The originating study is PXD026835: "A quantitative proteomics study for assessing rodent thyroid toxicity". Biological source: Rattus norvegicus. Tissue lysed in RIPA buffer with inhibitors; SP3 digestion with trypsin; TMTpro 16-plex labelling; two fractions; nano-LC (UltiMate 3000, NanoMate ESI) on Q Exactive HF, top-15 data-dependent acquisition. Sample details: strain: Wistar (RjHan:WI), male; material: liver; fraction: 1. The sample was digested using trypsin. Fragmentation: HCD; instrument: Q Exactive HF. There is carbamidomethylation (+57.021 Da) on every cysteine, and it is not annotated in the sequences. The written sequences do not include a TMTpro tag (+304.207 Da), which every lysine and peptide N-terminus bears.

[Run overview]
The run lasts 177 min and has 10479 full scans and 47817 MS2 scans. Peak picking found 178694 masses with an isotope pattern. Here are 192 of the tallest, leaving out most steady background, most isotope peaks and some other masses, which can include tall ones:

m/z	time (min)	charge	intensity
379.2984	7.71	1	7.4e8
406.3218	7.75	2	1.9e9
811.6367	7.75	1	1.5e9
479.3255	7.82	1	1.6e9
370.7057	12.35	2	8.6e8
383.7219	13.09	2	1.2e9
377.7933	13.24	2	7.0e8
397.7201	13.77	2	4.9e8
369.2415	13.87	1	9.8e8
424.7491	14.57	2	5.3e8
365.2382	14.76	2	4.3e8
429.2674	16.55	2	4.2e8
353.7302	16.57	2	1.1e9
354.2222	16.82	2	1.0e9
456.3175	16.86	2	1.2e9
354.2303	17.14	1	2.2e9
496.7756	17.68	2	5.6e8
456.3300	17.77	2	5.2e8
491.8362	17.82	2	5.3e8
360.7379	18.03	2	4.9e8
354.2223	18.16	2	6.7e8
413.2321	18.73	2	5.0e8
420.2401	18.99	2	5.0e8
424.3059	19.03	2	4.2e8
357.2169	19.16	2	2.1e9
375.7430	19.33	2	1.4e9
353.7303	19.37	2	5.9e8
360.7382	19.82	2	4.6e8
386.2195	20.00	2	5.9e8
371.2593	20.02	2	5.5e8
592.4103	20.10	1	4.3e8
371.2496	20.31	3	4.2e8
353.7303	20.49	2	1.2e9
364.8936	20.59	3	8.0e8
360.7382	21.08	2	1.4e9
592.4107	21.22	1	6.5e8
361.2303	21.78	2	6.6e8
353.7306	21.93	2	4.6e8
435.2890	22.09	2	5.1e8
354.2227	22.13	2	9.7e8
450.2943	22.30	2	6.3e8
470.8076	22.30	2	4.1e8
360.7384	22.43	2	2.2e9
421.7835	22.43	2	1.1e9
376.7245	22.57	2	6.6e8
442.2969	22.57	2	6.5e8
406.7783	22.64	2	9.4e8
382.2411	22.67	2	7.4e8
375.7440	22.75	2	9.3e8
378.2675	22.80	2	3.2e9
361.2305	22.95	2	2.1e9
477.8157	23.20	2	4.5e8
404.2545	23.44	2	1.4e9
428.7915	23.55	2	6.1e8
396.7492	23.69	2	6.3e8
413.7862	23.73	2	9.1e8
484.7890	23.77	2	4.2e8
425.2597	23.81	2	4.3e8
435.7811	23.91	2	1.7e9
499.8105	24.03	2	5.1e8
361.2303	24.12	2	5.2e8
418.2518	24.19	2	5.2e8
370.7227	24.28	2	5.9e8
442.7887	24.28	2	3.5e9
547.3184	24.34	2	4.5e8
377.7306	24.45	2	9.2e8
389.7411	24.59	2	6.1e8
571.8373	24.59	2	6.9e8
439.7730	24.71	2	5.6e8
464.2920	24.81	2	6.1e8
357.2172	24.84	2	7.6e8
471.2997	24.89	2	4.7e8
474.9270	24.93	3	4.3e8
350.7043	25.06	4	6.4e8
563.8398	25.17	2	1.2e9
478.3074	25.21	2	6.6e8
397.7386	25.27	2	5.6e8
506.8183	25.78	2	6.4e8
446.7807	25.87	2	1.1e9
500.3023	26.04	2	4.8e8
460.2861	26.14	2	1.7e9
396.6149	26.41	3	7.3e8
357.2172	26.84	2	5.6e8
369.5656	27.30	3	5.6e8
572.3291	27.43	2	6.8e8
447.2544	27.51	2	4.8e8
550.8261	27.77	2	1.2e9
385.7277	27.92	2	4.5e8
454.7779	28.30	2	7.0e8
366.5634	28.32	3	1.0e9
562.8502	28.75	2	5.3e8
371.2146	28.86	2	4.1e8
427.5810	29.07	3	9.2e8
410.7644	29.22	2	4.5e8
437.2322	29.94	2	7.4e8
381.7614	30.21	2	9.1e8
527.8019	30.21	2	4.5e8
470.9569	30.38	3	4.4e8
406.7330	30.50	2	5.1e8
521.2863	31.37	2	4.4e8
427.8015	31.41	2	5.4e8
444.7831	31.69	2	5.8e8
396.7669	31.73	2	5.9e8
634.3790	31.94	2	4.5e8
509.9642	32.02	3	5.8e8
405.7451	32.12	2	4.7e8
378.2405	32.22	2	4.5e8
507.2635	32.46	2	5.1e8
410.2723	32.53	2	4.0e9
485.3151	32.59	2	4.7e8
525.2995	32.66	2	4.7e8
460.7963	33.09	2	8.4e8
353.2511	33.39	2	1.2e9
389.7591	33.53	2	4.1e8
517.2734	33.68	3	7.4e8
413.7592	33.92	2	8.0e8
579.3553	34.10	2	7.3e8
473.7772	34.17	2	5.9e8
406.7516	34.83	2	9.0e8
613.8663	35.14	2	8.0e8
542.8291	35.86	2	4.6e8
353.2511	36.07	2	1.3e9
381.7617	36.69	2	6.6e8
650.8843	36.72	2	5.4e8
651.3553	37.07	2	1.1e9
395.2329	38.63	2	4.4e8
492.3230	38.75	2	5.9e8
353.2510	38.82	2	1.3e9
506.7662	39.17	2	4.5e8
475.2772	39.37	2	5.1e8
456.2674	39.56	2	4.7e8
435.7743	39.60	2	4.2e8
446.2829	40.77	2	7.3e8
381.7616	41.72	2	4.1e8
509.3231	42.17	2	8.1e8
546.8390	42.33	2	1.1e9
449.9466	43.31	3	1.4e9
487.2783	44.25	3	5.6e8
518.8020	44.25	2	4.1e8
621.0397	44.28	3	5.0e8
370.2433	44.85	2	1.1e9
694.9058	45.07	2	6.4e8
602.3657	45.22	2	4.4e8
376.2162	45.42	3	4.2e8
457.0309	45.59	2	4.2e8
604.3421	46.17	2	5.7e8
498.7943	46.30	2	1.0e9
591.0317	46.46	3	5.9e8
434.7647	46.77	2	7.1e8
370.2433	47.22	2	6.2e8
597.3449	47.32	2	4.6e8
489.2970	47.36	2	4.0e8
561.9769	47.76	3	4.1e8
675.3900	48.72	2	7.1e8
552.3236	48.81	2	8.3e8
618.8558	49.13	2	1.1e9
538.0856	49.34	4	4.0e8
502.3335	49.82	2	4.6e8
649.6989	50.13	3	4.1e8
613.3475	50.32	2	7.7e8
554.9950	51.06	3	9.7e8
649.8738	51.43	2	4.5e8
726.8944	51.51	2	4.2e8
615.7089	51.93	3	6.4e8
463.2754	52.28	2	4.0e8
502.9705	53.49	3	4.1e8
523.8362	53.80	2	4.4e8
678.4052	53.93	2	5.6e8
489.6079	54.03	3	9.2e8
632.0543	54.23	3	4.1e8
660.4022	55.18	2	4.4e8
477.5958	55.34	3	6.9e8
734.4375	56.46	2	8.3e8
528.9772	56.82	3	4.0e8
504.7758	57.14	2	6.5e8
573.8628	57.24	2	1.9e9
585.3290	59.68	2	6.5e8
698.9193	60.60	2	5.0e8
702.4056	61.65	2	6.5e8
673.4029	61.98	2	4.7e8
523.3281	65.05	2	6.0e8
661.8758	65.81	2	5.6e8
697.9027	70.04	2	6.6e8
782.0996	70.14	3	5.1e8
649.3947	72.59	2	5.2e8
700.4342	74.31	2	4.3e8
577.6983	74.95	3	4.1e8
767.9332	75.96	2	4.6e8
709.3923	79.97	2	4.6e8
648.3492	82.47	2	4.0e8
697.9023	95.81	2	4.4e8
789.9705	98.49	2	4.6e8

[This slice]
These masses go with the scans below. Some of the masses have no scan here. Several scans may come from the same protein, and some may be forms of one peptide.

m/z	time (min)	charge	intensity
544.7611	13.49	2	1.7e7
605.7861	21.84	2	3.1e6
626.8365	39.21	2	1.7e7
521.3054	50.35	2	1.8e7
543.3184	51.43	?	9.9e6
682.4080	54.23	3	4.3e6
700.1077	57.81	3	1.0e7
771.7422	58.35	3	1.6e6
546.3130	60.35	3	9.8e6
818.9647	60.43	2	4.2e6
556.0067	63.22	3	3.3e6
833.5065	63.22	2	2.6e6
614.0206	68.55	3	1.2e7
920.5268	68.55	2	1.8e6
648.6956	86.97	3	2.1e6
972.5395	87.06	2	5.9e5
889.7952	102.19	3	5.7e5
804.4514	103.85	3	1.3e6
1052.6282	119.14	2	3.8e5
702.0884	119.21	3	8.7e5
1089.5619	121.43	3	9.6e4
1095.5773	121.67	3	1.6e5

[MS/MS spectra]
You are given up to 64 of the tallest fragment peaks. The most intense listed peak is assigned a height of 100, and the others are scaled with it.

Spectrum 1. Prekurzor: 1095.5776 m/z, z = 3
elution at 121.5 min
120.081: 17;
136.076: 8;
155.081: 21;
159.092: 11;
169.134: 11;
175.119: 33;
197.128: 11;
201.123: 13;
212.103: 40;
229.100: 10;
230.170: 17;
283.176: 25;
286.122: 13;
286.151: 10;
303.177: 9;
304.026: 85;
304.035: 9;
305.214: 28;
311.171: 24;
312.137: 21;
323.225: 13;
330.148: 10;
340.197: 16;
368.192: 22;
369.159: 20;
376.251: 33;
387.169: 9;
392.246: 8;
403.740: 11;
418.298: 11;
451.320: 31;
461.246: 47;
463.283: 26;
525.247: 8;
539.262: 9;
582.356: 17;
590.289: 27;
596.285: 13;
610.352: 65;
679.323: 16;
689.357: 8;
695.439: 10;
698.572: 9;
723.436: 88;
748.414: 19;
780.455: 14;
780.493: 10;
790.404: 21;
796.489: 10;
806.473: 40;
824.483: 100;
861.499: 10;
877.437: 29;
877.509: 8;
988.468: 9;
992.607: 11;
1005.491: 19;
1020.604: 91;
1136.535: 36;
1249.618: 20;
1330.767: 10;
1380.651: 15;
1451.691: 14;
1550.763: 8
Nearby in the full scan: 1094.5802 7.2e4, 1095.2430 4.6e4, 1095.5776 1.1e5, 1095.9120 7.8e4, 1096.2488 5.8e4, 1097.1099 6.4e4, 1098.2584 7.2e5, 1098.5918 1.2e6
Match: ASFITPVPGGVGPM[Oxidation]TVAMLMQSTVESAQR with an M+2 precursor
Posterior probability: 0.90
Protein: C-1-tetrahydrofolate synthase, cytoplasmic (Mthfd1, P27653)
Labelled peaks:
| m/z | ion |
|---|---|
| 120.08 | imm(F) |
| 155.08 | internal-PG |
| 169.13 | internal-PV-28 |
| 175.12 | y1 |
| 197.13 | internal-PV |
| 201.12 | internal-TV |
| 212.10 | internal-PGG |
| 286.15 | y2-17 |
| 303.18 | y2 |
| 305.21 | tag ion |
| 311.17 | internal-VPGG |
| 368.19 | internal-PGGVG |
| 376.25 | b1 |
| 461.25 | y4 |
| 463.28 | b2 |
| 582.36 | a3 |
| 590.29 | y5 |
| 610.35 | b3 |
| 689.36 | y6 |
| 695.44 | a4 |
| 723.44 | b4 |
| 790.40 | y7 |
| 796.49 | a5 |
| 806.47 | b5-18 |
| 824.48 | b5 |
| 877.44 | y8 |
| 988.47 | y9-17 |
| 992.61 | a7 |
| 1005.49 | y9 |
| 1020.60 | b7 |
| 1136.54 | y10 |
| 1249.62 | y11 |
| 1330.77 | b11 |
| 1380.65 | y12 |
| 1451.69 | y13 |
| 1550.76 | y14 |

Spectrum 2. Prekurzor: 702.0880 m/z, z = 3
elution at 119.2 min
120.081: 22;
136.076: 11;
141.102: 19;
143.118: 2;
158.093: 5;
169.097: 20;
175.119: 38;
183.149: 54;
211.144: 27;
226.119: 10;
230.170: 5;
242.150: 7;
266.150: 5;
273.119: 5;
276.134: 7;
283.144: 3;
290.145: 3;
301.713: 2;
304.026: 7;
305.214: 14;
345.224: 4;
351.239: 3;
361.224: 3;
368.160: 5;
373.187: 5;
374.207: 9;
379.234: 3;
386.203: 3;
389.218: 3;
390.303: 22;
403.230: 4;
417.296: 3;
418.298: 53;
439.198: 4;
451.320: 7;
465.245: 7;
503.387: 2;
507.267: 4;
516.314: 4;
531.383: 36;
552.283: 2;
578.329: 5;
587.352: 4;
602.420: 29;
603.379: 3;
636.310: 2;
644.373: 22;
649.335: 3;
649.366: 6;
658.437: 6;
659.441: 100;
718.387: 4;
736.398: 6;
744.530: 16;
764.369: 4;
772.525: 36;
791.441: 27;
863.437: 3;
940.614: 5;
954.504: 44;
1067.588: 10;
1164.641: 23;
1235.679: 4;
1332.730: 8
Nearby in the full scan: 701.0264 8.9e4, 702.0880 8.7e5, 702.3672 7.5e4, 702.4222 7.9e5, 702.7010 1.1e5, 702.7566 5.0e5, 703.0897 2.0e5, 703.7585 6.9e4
Match: ILAGIPAPIYFGALIDR
Posterior probability: 0.99
Protein: Solute carrier organic anion transporter family member 1A4 (Slco1a4, O35913)
Labelled peaks:
| m/z | ion |
|---|---|
| 120.08 | imm(F) |
| 136.08 | imm(Y) |
| 141.10 | internal-PA-28 |
| 158.09 | y1-17 |
| 169.10 | internal-PA |
| 175.12 | y1 |
| 183.15 | internal-IP-28 |
| 211.14 | internal-IP |
| 242.15 | internal-LAG |
| 266.15 | internal-PAP |
| 273.12 | y2-17 |
| 276.13 | internal-FGA |
| 290.15 | y2 |
| 305.21 | tag ion |
| 368.16 | internal-YFG |
| 374.21 | internal-PIY |
| 379.23 | internal-IPAP |
| 386.20 | y3-17 |
| 389.22 | internal-FGAL |
| 390.30 | a1 |
| 403.23 | y3 |
| 418.30 | b1 |
| 439.20 | internal-YFGA |
| 503.39 | a2 |
| 516.31 | y4 |
| 531.38 | b2 |
| 587.35 | y5 |
| 602.42 | b3 |
| 644.37 | y6 |
| 649.34 | internal-PIYFGA |
| 659.44 | b4 |
| 744.53 | a5 |
| 772.53 | b5 |
| 791.44 | y7 |
| 940.61 | b7 |
| 954.50 | y8 |
| 1067.59 | y9 |
| 1164.64 | y10 |
| 1235.68 | y11 |
| 1332.73 | y12 |

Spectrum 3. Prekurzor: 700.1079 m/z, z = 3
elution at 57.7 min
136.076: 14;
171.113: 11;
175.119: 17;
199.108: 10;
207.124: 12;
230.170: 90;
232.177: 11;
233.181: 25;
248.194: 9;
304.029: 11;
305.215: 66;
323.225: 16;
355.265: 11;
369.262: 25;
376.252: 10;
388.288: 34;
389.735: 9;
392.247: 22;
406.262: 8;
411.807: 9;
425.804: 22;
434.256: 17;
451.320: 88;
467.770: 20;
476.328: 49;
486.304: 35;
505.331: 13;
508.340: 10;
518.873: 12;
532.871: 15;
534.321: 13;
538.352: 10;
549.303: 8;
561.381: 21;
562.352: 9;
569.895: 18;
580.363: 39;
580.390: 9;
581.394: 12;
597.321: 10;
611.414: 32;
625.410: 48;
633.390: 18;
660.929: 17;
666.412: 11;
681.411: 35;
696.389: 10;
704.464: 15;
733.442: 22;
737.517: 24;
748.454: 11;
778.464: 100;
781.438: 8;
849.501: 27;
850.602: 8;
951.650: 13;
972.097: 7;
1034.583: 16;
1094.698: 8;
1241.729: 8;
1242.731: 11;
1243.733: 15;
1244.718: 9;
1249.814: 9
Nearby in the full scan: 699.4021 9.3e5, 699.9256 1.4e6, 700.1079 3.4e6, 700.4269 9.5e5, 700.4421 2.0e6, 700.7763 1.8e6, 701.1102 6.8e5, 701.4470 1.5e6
Match: KITIGQAPTEK
Posterior probability: 0.99
Protein: C-1-tetrahydrofolate synthase, cytoplasmic (Mthfd1, P27653)
Labelled peaks:
| m/z | ion |
|---|---|
| 171.11 | internal-IG |
| 199.11 | internal-PT |
| 305.22 | tag ion |
| 369.26 | b1(2+) |
| 389.74 | y4(2+) |
| 425.80 | b2(2+) |
| 451.32 | y1 |
| 476.33 | b3(2+) |
| 532.87 | b4(2+) |
| 561.38 | b5(2+) |
| 562.35 | y2-18 |
| 580.36 | y2 |
| 625.41 | b6(2+) |
| 660.93 | b7(2+) |
| 681.41 | y3 |
| 737.52 | b1 |
| 778.46 | y4 |
| 849.50 | y5 |
| 850.60 | b2 |
| 951.65 | b3 |
| 1034.58 | y7 |
| 1249.81 | b6 |

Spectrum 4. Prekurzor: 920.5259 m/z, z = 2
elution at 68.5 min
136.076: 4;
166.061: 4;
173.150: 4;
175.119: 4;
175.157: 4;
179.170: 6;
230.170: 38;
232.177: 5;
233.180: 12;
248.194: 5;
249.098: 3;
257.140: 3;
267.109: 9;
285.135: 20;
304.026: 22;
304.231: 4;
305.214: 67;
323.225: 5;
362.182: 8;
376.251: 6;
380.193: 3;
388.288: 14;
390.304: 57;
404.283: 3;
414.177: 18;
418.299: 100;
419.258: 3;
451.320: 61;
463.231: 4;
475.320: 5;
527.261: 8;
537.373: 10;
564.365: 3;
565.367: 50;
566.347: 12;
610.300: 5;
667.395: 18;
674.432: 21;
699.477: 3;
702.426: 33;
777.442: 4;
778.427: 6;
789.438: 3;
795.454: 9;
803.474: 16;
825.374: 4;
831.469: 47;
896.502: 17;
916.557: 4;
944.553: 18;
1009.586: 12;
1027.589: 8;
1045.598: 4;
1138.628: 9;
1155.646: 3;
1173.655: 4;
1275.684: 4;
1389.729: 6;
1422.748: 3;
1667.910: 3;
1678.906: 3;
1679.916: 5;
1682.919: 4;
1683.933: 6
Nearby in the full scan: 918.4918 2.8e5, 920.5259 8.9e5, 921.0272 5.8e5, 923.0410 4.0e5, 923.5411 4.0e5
Match: IFHELTQTDK
Posterior probability: 0.99
Protein: C-1-tetrahydrofolate synthase, cytoplasmic (Mthfd1, P27653)
Labelled peaks:
| m/z | ion |
|---|---|
| 249.10 | internal-HE-18 |
| 257.14 | internal-FH-28 |
| 267.11 | internal-HE |
| 285.14 | internal-FH |
| 305.21 | tag ion |
| 362.18 | internal-HEL-18 |
| 380.19 | internal-HEL |
| 390.30 | a1 |
| 414.18 | internal-FHE |
| 418.30 | b1 |
| 451.32 | y1 |
| 527.26 | internal-FHEL |
| 537.37 | a2 |
| 565.37 | b2 |
| 566.35 | y2 |
| 667.40 | y3 |
| 674.43 | a3 |
| 702.43 | b3 |
| 777.44 | y4-18 |
| 778.43 | y4-17 |
| 795.45 | y4 |
| 803.47 | a4 |
| 831.47 | b4 |
| 896.50 | y5 |
| 916.56 | a5 |
| 944.55 | b5 |
| 1009.59 | y6 |
| 1027.59 | b6-18 |
| 1045.60 | b6 |
| 1138.63 | y7 |
| 1155.65 | b7-18 |
| 1173.66 | b7 |
| 1275.68 | y8 |
| 1389.73 | b9 |
| 1422.75 | y9 |

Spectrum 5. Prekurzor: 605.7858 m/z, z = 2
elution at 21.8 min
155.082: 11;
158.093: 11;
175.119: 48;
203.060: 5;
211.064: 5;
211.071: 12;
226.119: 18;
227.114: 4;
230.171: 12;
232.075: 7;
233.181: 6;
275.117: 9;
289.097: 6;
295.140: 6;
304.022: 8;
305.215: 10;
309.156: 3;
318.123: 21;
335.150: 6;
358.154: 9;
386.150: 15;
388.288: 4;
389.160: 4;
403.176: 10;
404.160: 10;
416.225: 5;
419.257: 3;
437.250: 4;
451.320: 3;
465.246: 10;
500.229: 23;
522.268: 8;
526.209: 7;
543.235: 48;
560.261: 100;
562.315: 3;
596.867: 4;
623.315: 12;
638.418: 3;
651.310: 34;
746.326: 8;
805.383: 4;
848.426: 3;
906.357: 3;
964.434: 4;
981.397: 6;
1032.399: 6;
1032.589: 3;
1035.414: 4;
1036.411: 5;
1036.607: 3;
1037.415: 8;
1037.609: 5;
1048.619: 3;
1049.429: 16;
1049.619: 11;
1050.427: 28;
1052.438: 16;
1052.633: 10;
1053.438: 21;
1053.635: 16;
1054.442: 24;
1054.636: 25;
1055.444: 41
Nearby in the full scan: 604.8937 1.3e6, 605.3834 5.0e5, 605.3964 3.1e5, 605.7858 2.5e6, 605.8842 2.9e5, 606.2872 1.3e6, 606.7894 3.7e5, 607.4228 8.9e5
Match: CGEPGACR
Posterior probability: 0.99
Protein: Solute carrier organic anion transporter family member 1A4 (Slco1a4, O35913) (or a close relative)
Labelled peaks:
| m/z | ion |
|---|---|
| 158.09 | y1-17 |
| 175.12 | y1 |
| 226.12 | internal-PGA |
| 289.10 | internal-GAC |
| 305.22 | tag ion |
| 318.12 | y2-17 |
| 335.15 | y2 |
| 386.15 | internal-PGAC |
| 389.16 | y3-17 |
| 437.25 | a1 |
| 465.25 | b1 |
| 522.27 | b2 |
| 543.24 | y5-17 |
| 560.26 | y5 |
| 623.32 | a3 |
| 651.31 | b3 |
| 746.33 | y7 |
| 805.38 | b5 |

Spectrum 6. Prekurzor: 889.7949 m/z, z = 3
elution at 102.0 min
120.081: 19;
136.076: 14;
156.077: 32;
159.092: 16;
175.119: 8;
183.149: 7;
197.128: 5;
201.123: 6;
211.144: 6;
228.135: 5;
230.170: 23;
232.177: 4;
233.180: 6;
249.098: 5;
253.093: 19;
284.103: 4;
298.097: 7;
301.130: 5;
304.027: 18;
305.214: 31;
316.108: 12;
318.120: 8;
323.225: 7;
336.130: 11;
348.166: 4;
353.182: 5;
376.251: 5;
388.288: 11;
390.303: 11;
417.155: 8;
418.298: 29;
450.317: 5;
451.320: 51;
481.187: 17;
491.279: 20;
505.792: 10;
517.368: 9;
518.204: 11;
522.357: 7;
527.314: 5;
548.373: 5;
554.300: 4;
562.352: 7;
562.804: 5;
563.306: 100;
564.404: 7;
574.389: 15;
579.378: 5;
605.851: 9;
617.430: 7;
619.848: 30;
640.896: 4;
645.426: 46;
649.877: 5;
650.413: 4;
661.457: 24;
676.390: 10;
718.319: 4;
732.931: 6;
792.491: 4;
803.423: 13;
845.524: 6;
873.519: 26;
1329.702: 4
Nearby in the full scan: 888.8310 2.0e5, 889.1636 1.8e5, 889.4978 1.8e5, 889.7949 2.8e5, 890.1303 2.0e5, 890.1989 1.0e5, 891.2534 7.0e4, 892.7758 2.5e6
Match: IVGAPMHDLLLWNNATVTTCH
Posterior probability: 0.99
Protein: C-1-tetrahydrofolate synthase, cytoplasmic (Mthfd1, P27653)
Labelled peaks:
| m/z | ion |
|---|---|
| 156.08 | y1 |
| 159.09 | imm(W) |
| 201.12 | internal-TV |
| 228.14 | internal-VGA |
| 253.09 | internal-HD |
| 298.10 | y2-18 |
| 301.13 | internal-WN |
| 305.21 | tag ion |
| 316.11 | y2 |
| 390.30 | a1 |
| 417.16 | y3 |
| 418.30 | b1 |
| 481.19 | internal-PMHD |
| 505.79 | b7(2+) |
| 517.37 | b2 |
| 518.20 | y4 |
| 554.30 | b8-18(2+) |
| 563.31 | b8(2+) |
| 574.39 | b3 |
| 617.43 | a4 |
| 619.85 | b9(2+) |
| 645.43 | b4 |
| 676.39 | b10(2+) |
| 718.32 | y6 |
| 732.93 | b11(2+) |
| 845.52 | a6 |
| 873.52 | b6 |

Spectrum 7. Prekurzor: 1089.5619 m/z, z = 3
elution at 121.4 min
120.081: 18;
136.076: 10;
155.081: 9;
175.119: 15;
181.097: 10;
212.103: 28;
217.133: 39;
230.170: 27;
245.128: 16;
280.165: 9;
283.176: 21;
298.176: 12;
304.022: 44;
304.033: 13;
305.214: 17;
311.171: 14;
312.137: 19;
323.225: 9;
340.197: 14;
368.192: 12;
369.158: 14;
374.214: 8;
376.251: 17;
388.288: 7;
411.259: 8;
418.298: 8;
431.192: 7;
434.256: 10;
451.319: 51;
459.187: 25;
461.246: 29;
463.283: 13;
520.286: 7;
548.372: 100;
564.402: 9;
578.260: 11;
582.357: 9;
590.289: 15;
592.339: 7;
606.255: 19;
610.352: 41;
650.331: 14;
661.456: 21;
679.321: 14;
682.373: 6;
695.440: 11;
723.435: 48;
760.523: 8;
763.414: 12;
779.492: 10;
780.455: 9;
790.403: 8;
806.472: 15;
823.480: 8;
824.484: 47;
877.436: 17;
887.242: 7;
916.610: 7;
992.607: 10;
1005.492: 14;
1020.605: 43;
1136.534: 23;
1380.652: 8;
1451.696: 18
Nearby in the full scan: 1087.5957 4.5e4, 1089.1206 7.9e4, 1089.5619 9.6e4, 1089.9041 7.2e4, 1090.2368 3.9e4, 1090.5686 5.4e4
Match: ASFITPVPGGVGPMTVAMLMQSTVESAQR
Posterior probability: 0.90
Protein: C-1-tetrahydrofolate synthase, cytoplasmic (Mthfd1, P27653)
Labelled peaks:
| m/z | ion |
|---|---|
| 120.08 | imm(F) |
| 175.12 | y1 |
| 212.10 | internal-PGG |
| 280.17 | internal-TPV-18 |
| 298.18 | internal-TPV |
| 305.21 | tag ion |
| 311.17 | internal-VPGG |
| 368.19 | internal-PGGVG |
| 374.21 | y3 |
| 376.25 | b1 |
| 411.26 | internal-ITPV |
| 461.25 | y4 |
| 463.28 | b2 |
| 582.36 | a3 |
| 590.29 | y5 |
| 592.34 | b3-18 |
| 610.35 | b3 |
| 695.44 | a4 |
| 723.44 | b4 |
| 790.40 | y7 |
| 806.47 | b5-18 |
| 824.48 | b5 |
| 877.44 | y8 |
| 992.61 | a7 |
| 1005.49 | y9 |
| 1020.61 | b7 |
| 1136.53 | y10 |
| 1380.65 | y12 |
| 1451.70 | y13 |

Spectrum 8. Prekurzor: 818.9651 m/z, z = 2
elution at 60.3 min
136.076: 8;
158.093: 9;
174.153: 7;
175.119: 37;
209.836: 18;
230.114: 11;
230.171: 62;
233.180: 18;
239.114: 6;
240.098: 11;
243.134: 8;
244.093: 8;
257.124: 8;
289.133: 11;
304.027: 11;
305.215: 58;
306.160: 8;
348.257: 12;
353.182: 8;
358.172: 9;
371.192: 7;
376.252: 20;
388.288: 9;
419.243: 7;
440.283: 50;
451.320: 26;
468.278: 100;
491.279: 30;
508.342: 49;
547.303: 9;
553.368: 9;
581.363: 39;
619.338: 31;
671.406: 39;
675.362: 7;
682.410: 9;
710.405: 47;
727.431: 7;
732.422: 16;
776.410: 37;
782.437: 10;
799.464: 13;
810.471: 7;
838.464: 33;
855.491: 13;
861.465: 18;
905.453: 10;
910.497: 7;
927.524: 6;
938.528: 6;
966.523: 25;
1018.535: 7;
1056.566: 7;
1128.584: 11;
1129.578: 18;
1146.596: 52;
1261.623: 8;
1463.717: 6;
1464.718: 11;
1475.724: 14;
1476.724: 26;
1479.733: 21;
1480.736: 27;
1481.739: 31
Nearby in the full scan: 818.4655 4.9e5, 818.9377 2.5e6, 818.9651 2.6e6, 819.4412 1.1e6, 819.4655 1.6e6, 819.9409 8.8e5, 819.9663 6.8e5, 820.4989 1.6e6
Match: YLEQQYGK
Posterior probability: 0.99
Protein: Solute carrier organic anion transporter family member 1A4 (Slco1a4, O35913) (or a close relative)
Labelled peaks:
| m/z | ion |
|---|---|
| 136.08 | imm(Y) |
| 305.22 | tag ion |
| 353.18 | internal-LEQ-18 |
| 371.19 | internal-LEQ |
| 440.28 | a1 |
| 451.32 | y1 |
| 468.28 | b1 |
| 508.34 | y2 |
| 553.37 | a2 |
| 581.36 | b2 |
| 671.41 | y3 |
| 682.41 | a3 |
| 710.41 | b3 |
| 782.44 | y4-17 |
| 799.46 | y4 |
| 810.47 | a4 |
| 838.46 | b4 |
| 910.50 | y5-17 |
| 927.52 | y5 |
| 938.53 | a5 |
| 966.52 | b5 |
| 1056.57 | y6 |
| 1129.58 | b6 |

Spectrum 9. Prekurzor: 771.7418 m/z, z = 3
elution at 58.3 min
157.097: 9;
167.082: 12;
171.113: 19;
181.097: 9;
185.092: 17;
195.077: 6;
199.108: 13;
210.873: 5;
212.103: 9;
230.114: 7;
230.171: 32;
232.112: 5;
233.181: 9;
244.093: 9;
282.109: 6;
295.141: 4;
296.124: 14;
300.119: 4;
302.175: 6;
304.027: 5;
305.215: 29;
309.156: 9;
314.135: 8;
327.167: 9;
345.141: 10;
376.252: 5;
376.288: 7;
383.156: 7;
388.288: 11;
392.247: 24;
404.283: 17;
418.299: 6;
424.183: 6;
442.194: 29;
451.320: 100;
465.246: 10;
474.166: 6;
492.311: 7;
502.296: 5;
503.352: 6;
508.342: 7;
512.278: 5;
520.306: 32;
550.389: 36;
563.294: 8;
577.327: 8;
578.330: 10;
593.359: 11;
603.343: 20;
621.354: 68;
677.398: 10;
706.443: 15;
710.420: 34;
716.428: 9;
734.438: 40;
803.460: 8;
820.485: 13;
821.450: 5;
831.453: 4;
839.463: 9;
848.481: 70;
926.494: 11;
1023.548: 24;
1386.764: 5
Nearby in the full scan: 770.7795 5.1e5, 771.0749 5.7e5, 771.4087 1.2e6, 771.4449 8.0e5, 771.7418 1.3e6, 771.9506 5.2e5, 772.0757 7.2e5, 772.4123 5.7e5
Match: SQTLNPTQDPSECVK with an M+1 precursor
Posterior probability: 0.99
Protein: Solute carrier organic anion transporter family member 1A4 (Slco1a4, O35913)
Labelled peaks:
| m/z | ion |
|---|---|
| 157.10 | internal-PS-28 |
| 167.08 | internal-PS-18 |
| 171.11 | internal-PT-28 |
| 181.10 | internal-PT-18 |
| 185.09 | internal-PS |
| 199.11 | internal-PT |
| 212.10 | internal-NP |
| 230.11 | internal-QT |
| 244.09 | internal-QD |
| 282.11 | internal-DPS-18 |
| 296.12 | internal-PSE-18 |
| 300.12 | internal-DPS |
| 305.22 | tag ion |
| 309.16 | internal-PTQ-18 |
| 314.14 | internal-PSE |
| 327.17 | internal-PTQ |
| 345.14 | internal-TQD |
| 392.25 | b1 |
| 442.19 | internal-PTQD |
| 451.32 | y1 |
| 474.17 | internal-PSEC |
| 492.31 | a2 |
| 502.30 | b2-18 |
| 512.28 | y6(2+) |
| 520.31 | b2 |
| 550.39 | y2 |
| 593.36 | a3 |
| 603.34 | b3-18 |
| 621.35 | b3 |
| 706.44 | a4 |
| 710.42 | y3 |
| 716.43 | b4-18 |
| 734.44 | b4 |
| 820.49 | a5 |
| 821.45 | y4-18 |
| 831.45 | b5-17 |
| 839.46 | y4 |
| 848.48 | b5 |
| 926.49 | y5 |
| 1023.55 | y6 |

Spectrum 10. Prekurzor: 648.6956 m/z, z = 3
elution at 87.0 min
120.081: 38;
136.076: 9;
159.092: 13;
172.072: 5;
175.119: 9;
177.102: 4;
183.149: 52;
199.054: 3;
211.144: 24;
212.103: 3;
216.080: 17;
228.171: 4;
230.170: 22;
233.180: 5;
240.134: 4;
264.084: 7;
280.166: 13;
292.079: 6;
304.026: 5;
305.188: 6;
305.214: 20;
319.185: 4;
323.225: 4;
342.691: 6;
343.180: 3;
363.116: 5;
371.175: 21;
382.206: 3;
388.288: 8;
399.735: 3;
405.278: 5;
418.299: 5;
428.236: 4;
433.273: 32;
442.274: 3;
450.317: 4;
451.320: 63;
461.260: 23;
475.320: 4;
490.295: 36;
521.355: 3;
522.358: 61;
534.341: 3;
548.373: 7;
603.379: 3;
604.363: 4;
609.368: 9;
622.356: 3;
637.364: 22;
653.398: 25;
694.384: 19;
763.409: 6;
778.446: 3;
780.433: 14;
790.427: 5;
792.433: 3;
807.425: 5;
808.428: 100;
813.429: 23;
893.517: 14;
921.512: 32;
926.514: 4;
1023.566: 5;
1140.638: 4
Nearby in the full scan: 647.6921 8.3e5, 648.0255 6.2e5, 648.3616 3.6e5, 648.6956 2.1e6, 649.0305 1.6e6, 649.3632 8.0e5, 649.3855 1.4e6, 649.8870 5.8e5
Match: QGFGNLPICMAK
Posterior probability: 0.99
Protein: C-1-tetrahydrofolate synthase, cytoplasmic (Mthfd1, P27653)
Labelled peaks:
| m/z | ion |
|---|---|
| 120.08 | imm(F) |
| 172.07 | internal-GN |
| 183.15 | internal-LP-28 |
| 211.14 | internal-LP |
| 264.08 | internal-CM-28 |
| 292.08 | internal-CM |
| 305.21 | tag ion |
| 363.12 | internal-CMA |
| 371.18 | internal-PIC |
| 382.21 | internal-GNLP |
| 405.28 | a1 |
| 433.27 | b1 |
| 451.32 | y1 |
| 490.30 | b2 |
| 522.36 | y2 |
| 609.37 | a3 |
| 637.36 | b3 |
| 653.40 | y3 |
| 694.38 | b4 |
| 780.43 | a5 |
| 808.43 | b5 |
| 813.43 | y4 |
| 893.52 | a6 |
| 921.51 | b6 |
| 926.51 | y5 |
| 1023.57 | y6 |

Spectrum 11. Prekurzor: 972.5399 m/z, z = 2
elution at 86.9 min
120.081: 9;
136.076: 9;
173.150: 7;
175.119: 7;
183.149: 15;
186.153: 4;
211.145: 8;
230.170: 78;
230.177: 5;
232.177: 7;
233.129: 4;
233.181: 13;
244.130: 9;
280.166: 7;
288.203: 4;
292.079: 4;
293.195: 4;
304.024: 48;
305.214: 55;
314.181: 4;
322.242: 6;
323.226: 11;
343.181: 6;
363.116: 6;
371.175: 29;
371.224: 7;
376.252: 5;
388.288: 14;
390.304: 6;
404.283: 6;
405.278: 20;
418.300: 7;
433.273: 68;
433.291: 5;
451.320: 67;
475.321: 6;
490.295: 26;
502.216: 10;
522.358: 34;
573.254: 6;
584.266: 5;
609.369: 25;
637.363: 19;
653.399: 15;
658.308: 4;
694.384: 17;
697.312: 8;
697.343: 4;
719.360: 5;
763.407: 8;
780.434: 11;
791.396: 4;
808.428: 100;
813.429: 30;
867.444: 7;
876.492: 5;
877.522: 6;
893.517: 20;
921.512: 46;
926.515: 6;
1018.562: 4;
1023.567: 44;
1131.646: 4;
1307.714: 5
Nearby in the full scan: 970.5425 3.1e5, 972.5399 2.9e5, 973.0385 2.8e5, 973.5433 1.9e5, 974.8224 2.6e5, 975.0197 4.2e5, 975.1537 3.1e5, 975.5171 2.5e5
The same neutral mass as scan 10, at another charge and at about the same time. Recurring here: scan 10's b5, b6, y1, y2, y3, y4, y5 and y6.
Match: QGFGNLPICMAK
Posterior probability: 0.99
Protein: C-1-tetrahydrofolate synthase, cytoplasmic (Mthfd1, P27653)
Labelled peaks:
| m/z | ion |
|---|---|
| 120.08 | imm(F) |
| 183.15 | internal-LP-28 |
| 211.15 | internal-LP |
| 292.08 | internal-CM |
| 305.21 | tag ion |
| 363.12 | internal-CMA |
| 371.18 | internal-PIC |
| 405.28 | a1 |
| 433.27 | b1 |
| 451.32 | y1 |
| 490.30 | b2 |
| 502.22 | internal-PICM |
| 522.36 | y2 |
| 573.25 | internal-PICMA |
| 609.37 | a3 |
| 637.36 | b3 |
| 653.40 | y3 |
| 694.38 | b4 |
| 780.43 | a5 |
| 791.40 | b5-17 |
| 808.43 | b5 |
| 813.43 | y4 |
| 893.52 | a6 |
| 921.51 | b6 |
| 926.52 | y5 |
| 1018.56 | b7 |
| 1023.57 | y6 |
| 1131.65 | b8 |
| 1307.71 | y9 |

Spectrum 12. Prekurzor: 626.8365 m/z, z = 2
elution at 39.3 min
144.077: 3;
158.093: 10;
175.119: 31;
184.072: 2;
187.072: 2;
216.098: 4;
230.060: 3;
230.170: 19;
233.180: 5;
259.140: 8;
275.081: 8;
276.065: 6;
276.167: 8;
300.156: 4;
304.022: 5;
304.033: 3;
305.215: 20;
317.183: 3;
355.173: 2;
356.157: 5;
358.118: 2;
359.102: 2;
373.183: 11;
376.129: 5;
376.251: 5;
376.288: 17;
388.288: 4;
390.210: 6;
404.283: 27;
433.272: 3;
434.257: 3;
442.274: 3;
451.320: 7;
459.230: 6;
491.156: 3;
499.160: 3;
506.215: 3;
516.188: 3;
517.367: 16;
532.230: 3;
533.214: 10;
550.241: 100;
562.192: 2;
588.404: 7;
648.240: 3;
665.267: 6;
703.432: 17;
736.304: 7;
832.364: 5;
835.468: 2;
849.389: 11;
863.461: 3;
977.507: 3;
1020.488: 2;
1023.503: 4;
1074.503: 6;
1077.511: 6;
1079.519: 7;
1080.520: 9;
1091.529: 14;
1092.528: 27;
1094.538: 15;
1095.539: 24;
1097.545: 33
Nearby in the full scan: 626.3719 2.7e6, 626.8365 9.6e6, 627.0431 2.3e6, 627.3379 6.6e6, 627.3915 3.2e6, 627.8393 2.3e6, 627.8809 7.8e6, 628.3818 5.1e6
Match: VLADCNTR
Posterior probability: 0.99
Protein: Solute carrier organic anion transporter family member 1A4 (Slco1a4, O35913) (or a close relative)
Labelled peaks:
| m/z | ion |
|---|---|
| 158.09 | y1-17 |
| 175.12 | y1 |
| 187.07 | internal-AD |
| 216.10 | internal-NT |
| 259.14 | y2-17 |
| 275.08 | internal-CN |
| 276.07 | internal-DC |
| 276.17 | y2 |
| 300.16 | internal-LAD |
| 305.22 | tag ion |
| 358.12 | internal-CNT-18 |
| 373.18 | y3-17 |
| 376.13 | internal-CNT |
| 376.29 | a1 |
| 390.21 | y3 |
| 404.28 | b1 |
| 491.16 | internal-DCNT |
| 517.37 | b2 |
| 532.23 | y4-18 |
| 533.21 | y4-17 |
| 550.24 | y4 |
| 588.40 | b3 |
| 648.24 | y5-17 |
| 665.27 | y5 |
| 703.43 | b4 |
| 736.30 | y6 |
| 832.36 | y7-17 |
| 835.47 | a5 |
| 849.39 | y7 |
| 863.46 | b5 |
| 977.51 | b6 |

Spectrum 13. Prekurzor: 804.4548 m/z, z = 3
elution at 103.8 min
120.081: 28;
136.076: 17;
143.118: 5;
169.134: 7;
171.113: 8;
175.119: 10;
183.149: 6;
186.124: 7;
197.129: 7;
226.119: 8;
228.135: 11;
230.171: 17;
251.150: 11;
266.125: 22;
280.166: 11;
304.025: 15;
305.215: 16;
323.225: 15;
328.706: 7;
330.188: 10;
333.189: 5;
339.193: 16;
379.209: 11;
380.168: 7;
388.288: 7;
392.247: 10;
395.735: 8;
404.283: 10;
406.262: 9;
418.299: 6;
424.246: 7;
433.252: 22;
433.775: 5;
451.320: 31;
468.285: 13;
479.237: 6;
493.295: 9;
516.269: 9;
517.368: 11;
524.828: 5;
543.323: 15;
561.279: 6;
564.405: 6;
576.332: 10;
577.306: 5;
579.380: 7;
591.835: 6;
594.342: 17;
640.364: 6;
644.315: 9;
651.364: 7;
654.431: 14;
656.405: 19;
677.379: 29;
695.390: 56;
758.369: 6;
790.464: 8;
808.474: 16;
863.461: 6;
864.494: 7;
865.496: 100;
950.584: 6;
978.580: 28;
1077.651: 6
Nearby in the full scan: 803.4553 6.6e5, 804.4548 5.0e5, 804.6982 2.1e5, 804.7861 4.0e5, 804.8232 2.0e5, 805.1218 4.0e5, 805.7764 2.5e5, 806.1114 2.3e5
Match: STTTIGLVQALGAHLHQNVF
Posterior probability: 0.99
Protein: C-1-tetrahydrofolate synthase, cytoplasmic (Mthfd1, P27653)
Labelled peaks:
| m/z | ion |
|---|---|
| 120.08 | imm(F) |
| 143.12 | internal-IG-28 |
| 171.11 | internal-IG |
| 228.14 | internal-VQ |
| 251.15 | internal-HL |
| 266.13 | internal-HQ |
| 305.22 | tag ion |
| 379.21 | internal-LHQ |
| 380.17 | internal-HQN |
| 392.25 | b1 |
| 479.24 | internal-HQNV |
| 493.30 | b2 |
| 516.27 | internal-HLHQ |
| 576.33 | b3-18 |
| 594.34 | b3 |
| 644.32 | y5 |
| 677.38 | b4-18 |
| 695.39 | b4 |
| 790.46 | b5-18 |
| 808.47 | b5 |
| 865.50 | b6 |
| 950.58 | a7 |
| 978.58 | b7 |
| 1077.65 | b8 |

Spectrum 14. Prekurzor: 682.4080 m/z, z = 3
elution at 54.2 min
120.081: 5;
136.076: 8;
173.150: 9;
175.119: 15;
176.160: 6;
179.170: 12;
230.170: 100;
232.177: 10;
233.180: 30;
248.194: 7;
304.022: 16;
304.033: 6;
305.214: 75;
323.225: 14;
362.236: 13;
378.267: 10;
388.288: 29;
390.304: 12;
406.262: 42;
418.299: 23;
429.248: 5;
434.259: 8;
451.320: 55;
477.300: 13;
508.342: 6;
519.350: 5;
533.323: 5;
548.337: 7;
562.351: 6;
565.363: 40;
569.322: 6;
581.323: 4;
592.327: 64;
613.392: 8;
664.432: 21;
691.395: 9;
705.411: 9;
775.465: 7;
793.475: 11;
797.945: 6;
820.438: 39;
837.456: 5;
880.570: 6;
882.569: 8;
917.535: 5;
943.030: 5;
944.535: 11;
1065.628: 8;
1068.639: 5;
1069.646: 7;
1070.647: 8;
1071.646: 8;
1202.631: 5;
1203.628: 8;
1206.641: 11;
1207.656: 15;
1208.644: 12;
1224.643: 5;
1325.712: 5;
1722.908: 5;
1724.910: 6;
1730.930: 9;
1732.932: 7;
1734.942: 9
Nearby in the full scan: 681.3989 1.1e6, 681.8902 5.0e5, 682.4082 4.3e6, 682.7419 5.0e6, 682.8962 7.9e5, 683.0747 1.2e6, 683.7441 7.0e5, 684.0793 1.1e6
Match: TADLDKEVNK
Posterior probability: 0.99
Protein: C-1-tetrahydrofolate synthase, cytoplasmic (Mthfd1, P27653)
Labelled peaks:
| m/z | ion |
|---|---|
| 305.21 | tag ion |
| 378.27 | a1 |
| 406.26 | b1 |
| 451.32 | y1 |
| 477.30 | b2 |
| 548.34 | y2-17 |
| 565.36 | y2 |
| 592.33 | b3 |
| 613.39 | y5(2+) |
| 664.43 | y3 |
| 691.40 | b7(2+) |
| 705.41 | b4 |
| 775.47 | y4-18 |
| 793.48 | y4 |
| 797.95 | b9(2+) |
| 820.44 | b5 |

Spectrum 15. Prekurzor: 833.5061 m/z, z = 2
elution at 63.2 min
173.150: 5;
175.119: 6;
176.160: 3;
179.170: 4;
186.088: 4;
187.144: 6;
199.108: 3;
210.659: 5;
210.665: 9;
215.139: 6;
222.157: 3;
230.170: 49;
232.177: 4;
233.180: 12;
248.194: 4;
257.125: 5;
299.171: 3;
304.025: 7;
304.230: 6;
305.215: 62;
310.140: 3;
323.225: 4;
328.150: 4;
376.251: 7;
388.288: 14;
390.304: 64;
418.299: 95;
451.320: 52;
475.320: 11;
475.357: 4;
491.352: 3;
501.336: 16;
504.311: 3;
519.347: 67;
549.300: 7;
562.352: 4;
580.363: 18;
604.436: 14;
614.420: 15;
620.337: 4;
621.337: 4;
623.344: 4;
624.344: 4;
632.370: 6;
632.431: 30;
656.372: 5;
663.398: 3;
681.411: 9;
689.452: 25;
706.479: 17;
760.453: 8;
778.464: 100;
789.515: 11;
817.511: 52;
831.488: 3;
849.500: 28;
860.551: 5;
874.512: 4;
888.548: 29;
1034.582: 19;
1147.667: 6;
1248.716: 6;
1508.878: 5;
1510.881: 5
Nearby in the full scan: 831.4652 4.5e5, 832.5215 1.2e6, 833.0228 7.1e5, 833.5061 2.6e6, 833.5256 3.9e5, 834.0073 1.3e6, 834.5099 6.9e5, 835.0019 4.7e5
Against scan 3, this peptide measures about 432.30 Da lighter. Shared peaks include scan 3's y1, y2, y3, y4, y5 and y7. Shifted by that mass: that scan's b2 to 418.30 (b1 here), b3 to 519.35 (b2 here), b6 to 817.51 (b5 here).
Match: ITIGQAPTEK
Posterior probability: 0.99
Protein: C-1-tetrahydrofolate synthase, cytoplasmic (Mthfd1, P27653)
Labelled peaks:
| m/z | ion |
|---|---|
| 186.09 | internal-GQ |
| 187.14 | internal-TI-28 |
| 199.11 | internal-PT |
| 215.14 | internal-TI |
| 257.13 | internal-GQA |
| 299.17 | internal-IGQ |
| 305.22 | tag ion |
| 310.14 | internal-PTE-18 |
| 328.15 | internal-PTE |
| 390.30 | a1 |
| 418.30 | b1 |
| 451.32 | y1 |
| 491.35 | a2 |
| 501.34 | b2-18 |
| 519.35 | b2 |
| 562.35 | y2-18 |
| 580.36 | y2 |
| 604.44 | a3 |
| 614.42 | b3-18 |
| 632.43 | b3 |
| 663.40 | y3-18 |
| 681.41 | y3 |
| 689.45 | b4 |
| 760.45 | y4-18 |
| 778.46 | y4 |
| 789.52 | a5 |
| 817.51 | b5 |
| 831.49 | y5-18 |
| 849.50 | y5 |
| 860.55 | a6 |
| 888.55 | b6 |
| 1034.58 | y7 |
| 1147.67 | y8 |
| 1248.72 | y9 |

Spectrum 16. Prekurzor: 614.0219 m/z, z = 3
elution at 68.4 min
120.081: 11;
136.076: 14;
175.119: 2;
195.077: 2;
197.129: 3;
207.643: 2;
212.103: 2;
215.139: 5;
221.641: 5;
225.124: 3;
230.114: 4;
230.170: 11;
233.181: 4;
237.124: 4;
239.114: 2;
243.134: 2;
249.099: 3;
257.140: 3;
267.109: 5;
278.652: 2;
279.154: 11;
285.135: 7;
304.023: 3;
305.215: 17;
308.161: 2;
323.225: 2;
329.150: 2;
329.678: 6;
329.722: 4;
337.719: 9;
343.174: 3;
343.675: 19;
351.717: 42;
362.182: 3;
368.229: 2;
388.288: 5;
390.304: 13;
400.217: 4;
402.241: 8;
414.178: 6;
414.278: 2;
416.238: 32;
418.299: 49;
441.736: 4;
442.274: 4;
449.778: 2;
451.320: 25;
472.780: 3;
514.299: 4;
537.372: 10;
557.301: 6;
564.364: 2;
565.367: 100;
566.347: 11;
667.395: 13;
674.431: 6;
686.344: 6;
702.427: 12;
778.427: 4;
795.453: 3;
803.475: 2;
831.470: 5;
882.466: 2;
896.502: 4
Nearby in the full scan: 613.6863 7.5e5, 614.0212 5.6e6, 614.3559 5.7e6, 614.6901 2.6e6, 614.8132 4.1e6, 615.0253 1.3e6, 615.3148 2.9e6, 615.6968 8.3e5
Same neutral mass as scan 4, in a different charge state and at about the same time. Recurring here: scan 4's b2, b3, b4, y1, y2, y3, y4 and y5.
Match: IFHELTQTDK
Posterior probability: 0.99
Protein: C-1-tetrahydrofolate synthase, cytoplasmic (Mthfd1, P27653)
Labelled peaks:
| m/z | ion |
|---|---|
| 120.08 | imm(F) |
| 197.13 | internal-LT-18 |
| 212.10 | internal-TQ-18 |
| 215.14 | internal-LT |
| 225.12 | internal-EL-18 |
| 230.11 | internal-TQ |
| 239.11 | internal-HE-28 |
| 243.13 | internal-EL |
| 249.10 | internal-HE-18 |
| 257.14 | internal-FH-28 |
| 267.11 | internal-HE |
| 285.14 | internal-FH |
| 305.22 | tag ion |
| 351.72 | b3(2+) |
| 390.30 | a1 |
| 414.18 | internal-FHE |
| 416.24 | b4(2+) |
| 418.30 | b1 |
| 451.32 | y1 |
| 472.78 | b5(2+) |
| 514.30 | b6-18(2+) |
| 537.37 | a2 |
| 565.37 | b2 |
| 566.35 | y2 |
| 667.40 | y3 |
| 674.43 | a3 |
| 702.43 | b3 |
| 778.43 | y4-17 |
| 795.45 | y4 |
| 803.48 | a4 |
| 831.47 | b4 |
| 896.50 | y5 |

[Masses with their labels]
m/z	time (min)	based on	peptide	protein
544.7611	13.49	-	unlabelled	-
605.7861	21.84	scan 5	CGEPGACR	Slco1a4 (or a close relative)
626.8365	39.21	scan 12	VLADCNTR	Slco1a4 (or a close relative)
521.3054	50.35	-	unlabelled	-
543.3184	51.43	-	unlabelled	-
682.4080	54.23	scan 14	TADLDKEVNK	Mthfd1
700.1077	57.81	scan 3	KITIGQAPTEK	Mthfd1
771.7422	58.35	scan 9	SQTLNPTQDPSECVK with an M+1 precursor	Slco1a4
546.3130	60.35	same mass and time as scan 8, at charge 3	YLEQQYGK	Slco1a4 (or a close relative)
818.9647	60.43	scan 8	YLEQQYGK	Slco1a4 (or a close relative)
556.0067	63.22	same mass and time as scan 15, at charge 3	ITIGQAPTEK	Mthfd1
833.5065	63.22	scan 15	ITIGQAPTEK	Mthfd1
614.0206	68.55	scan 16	IFHELTQTDK	Mthfd1
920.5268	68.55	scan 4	IFHELTQTDK	Mthfd1
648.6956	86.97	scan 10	QGFGNLPICMAK	Mthfd1
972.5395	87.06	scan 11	QGFGNLPICMAK	Mthfd1
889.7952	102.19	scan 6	IVGAPMHDLLLWNNATVTTCH	Mthfd1
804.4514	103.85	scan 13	STTTIGLVQALGAHLHQNVF	Mthfd1
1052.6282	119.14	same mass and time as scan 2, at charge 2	ILAGIPAPIYFGALIDR	Slco1a4
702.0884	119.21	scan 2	ILAGIPAPIYFGALIDR	Slco1a4
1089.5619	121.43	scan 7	ASFITPVPGGVGPMTVAMLMQSTVESAQR	Mthfd1
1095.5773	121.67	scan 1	ASFITPVPGGVGPM[Oxidation]TVAMLMQSTVESAQR with an M+2 precursor	Mthfd1

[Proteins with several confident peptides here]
- Scans 1, 3, 4, 6, 7, 10, 11, 13, 14, 15 and 16: 8 peptides of C-1-tetrahydrofolate synthase, cytoplasmic (Mthfd1, P27653). These scans cover residues 176-196, 199-208, 265-293, 387-406, 464-473, 543-553 and 855-866 of its 935 residues.
- Scans 2, 5, 8, 9 and 12: 5 peptides of Solute carrier organic anion transporter family member 1A4 (Slco1a4, O35913). These scans cover residues 136-150, 341-348, 434-441, 556-572 and 582-589 of its 661 residues. 3 of the peptides could also come from a close relative.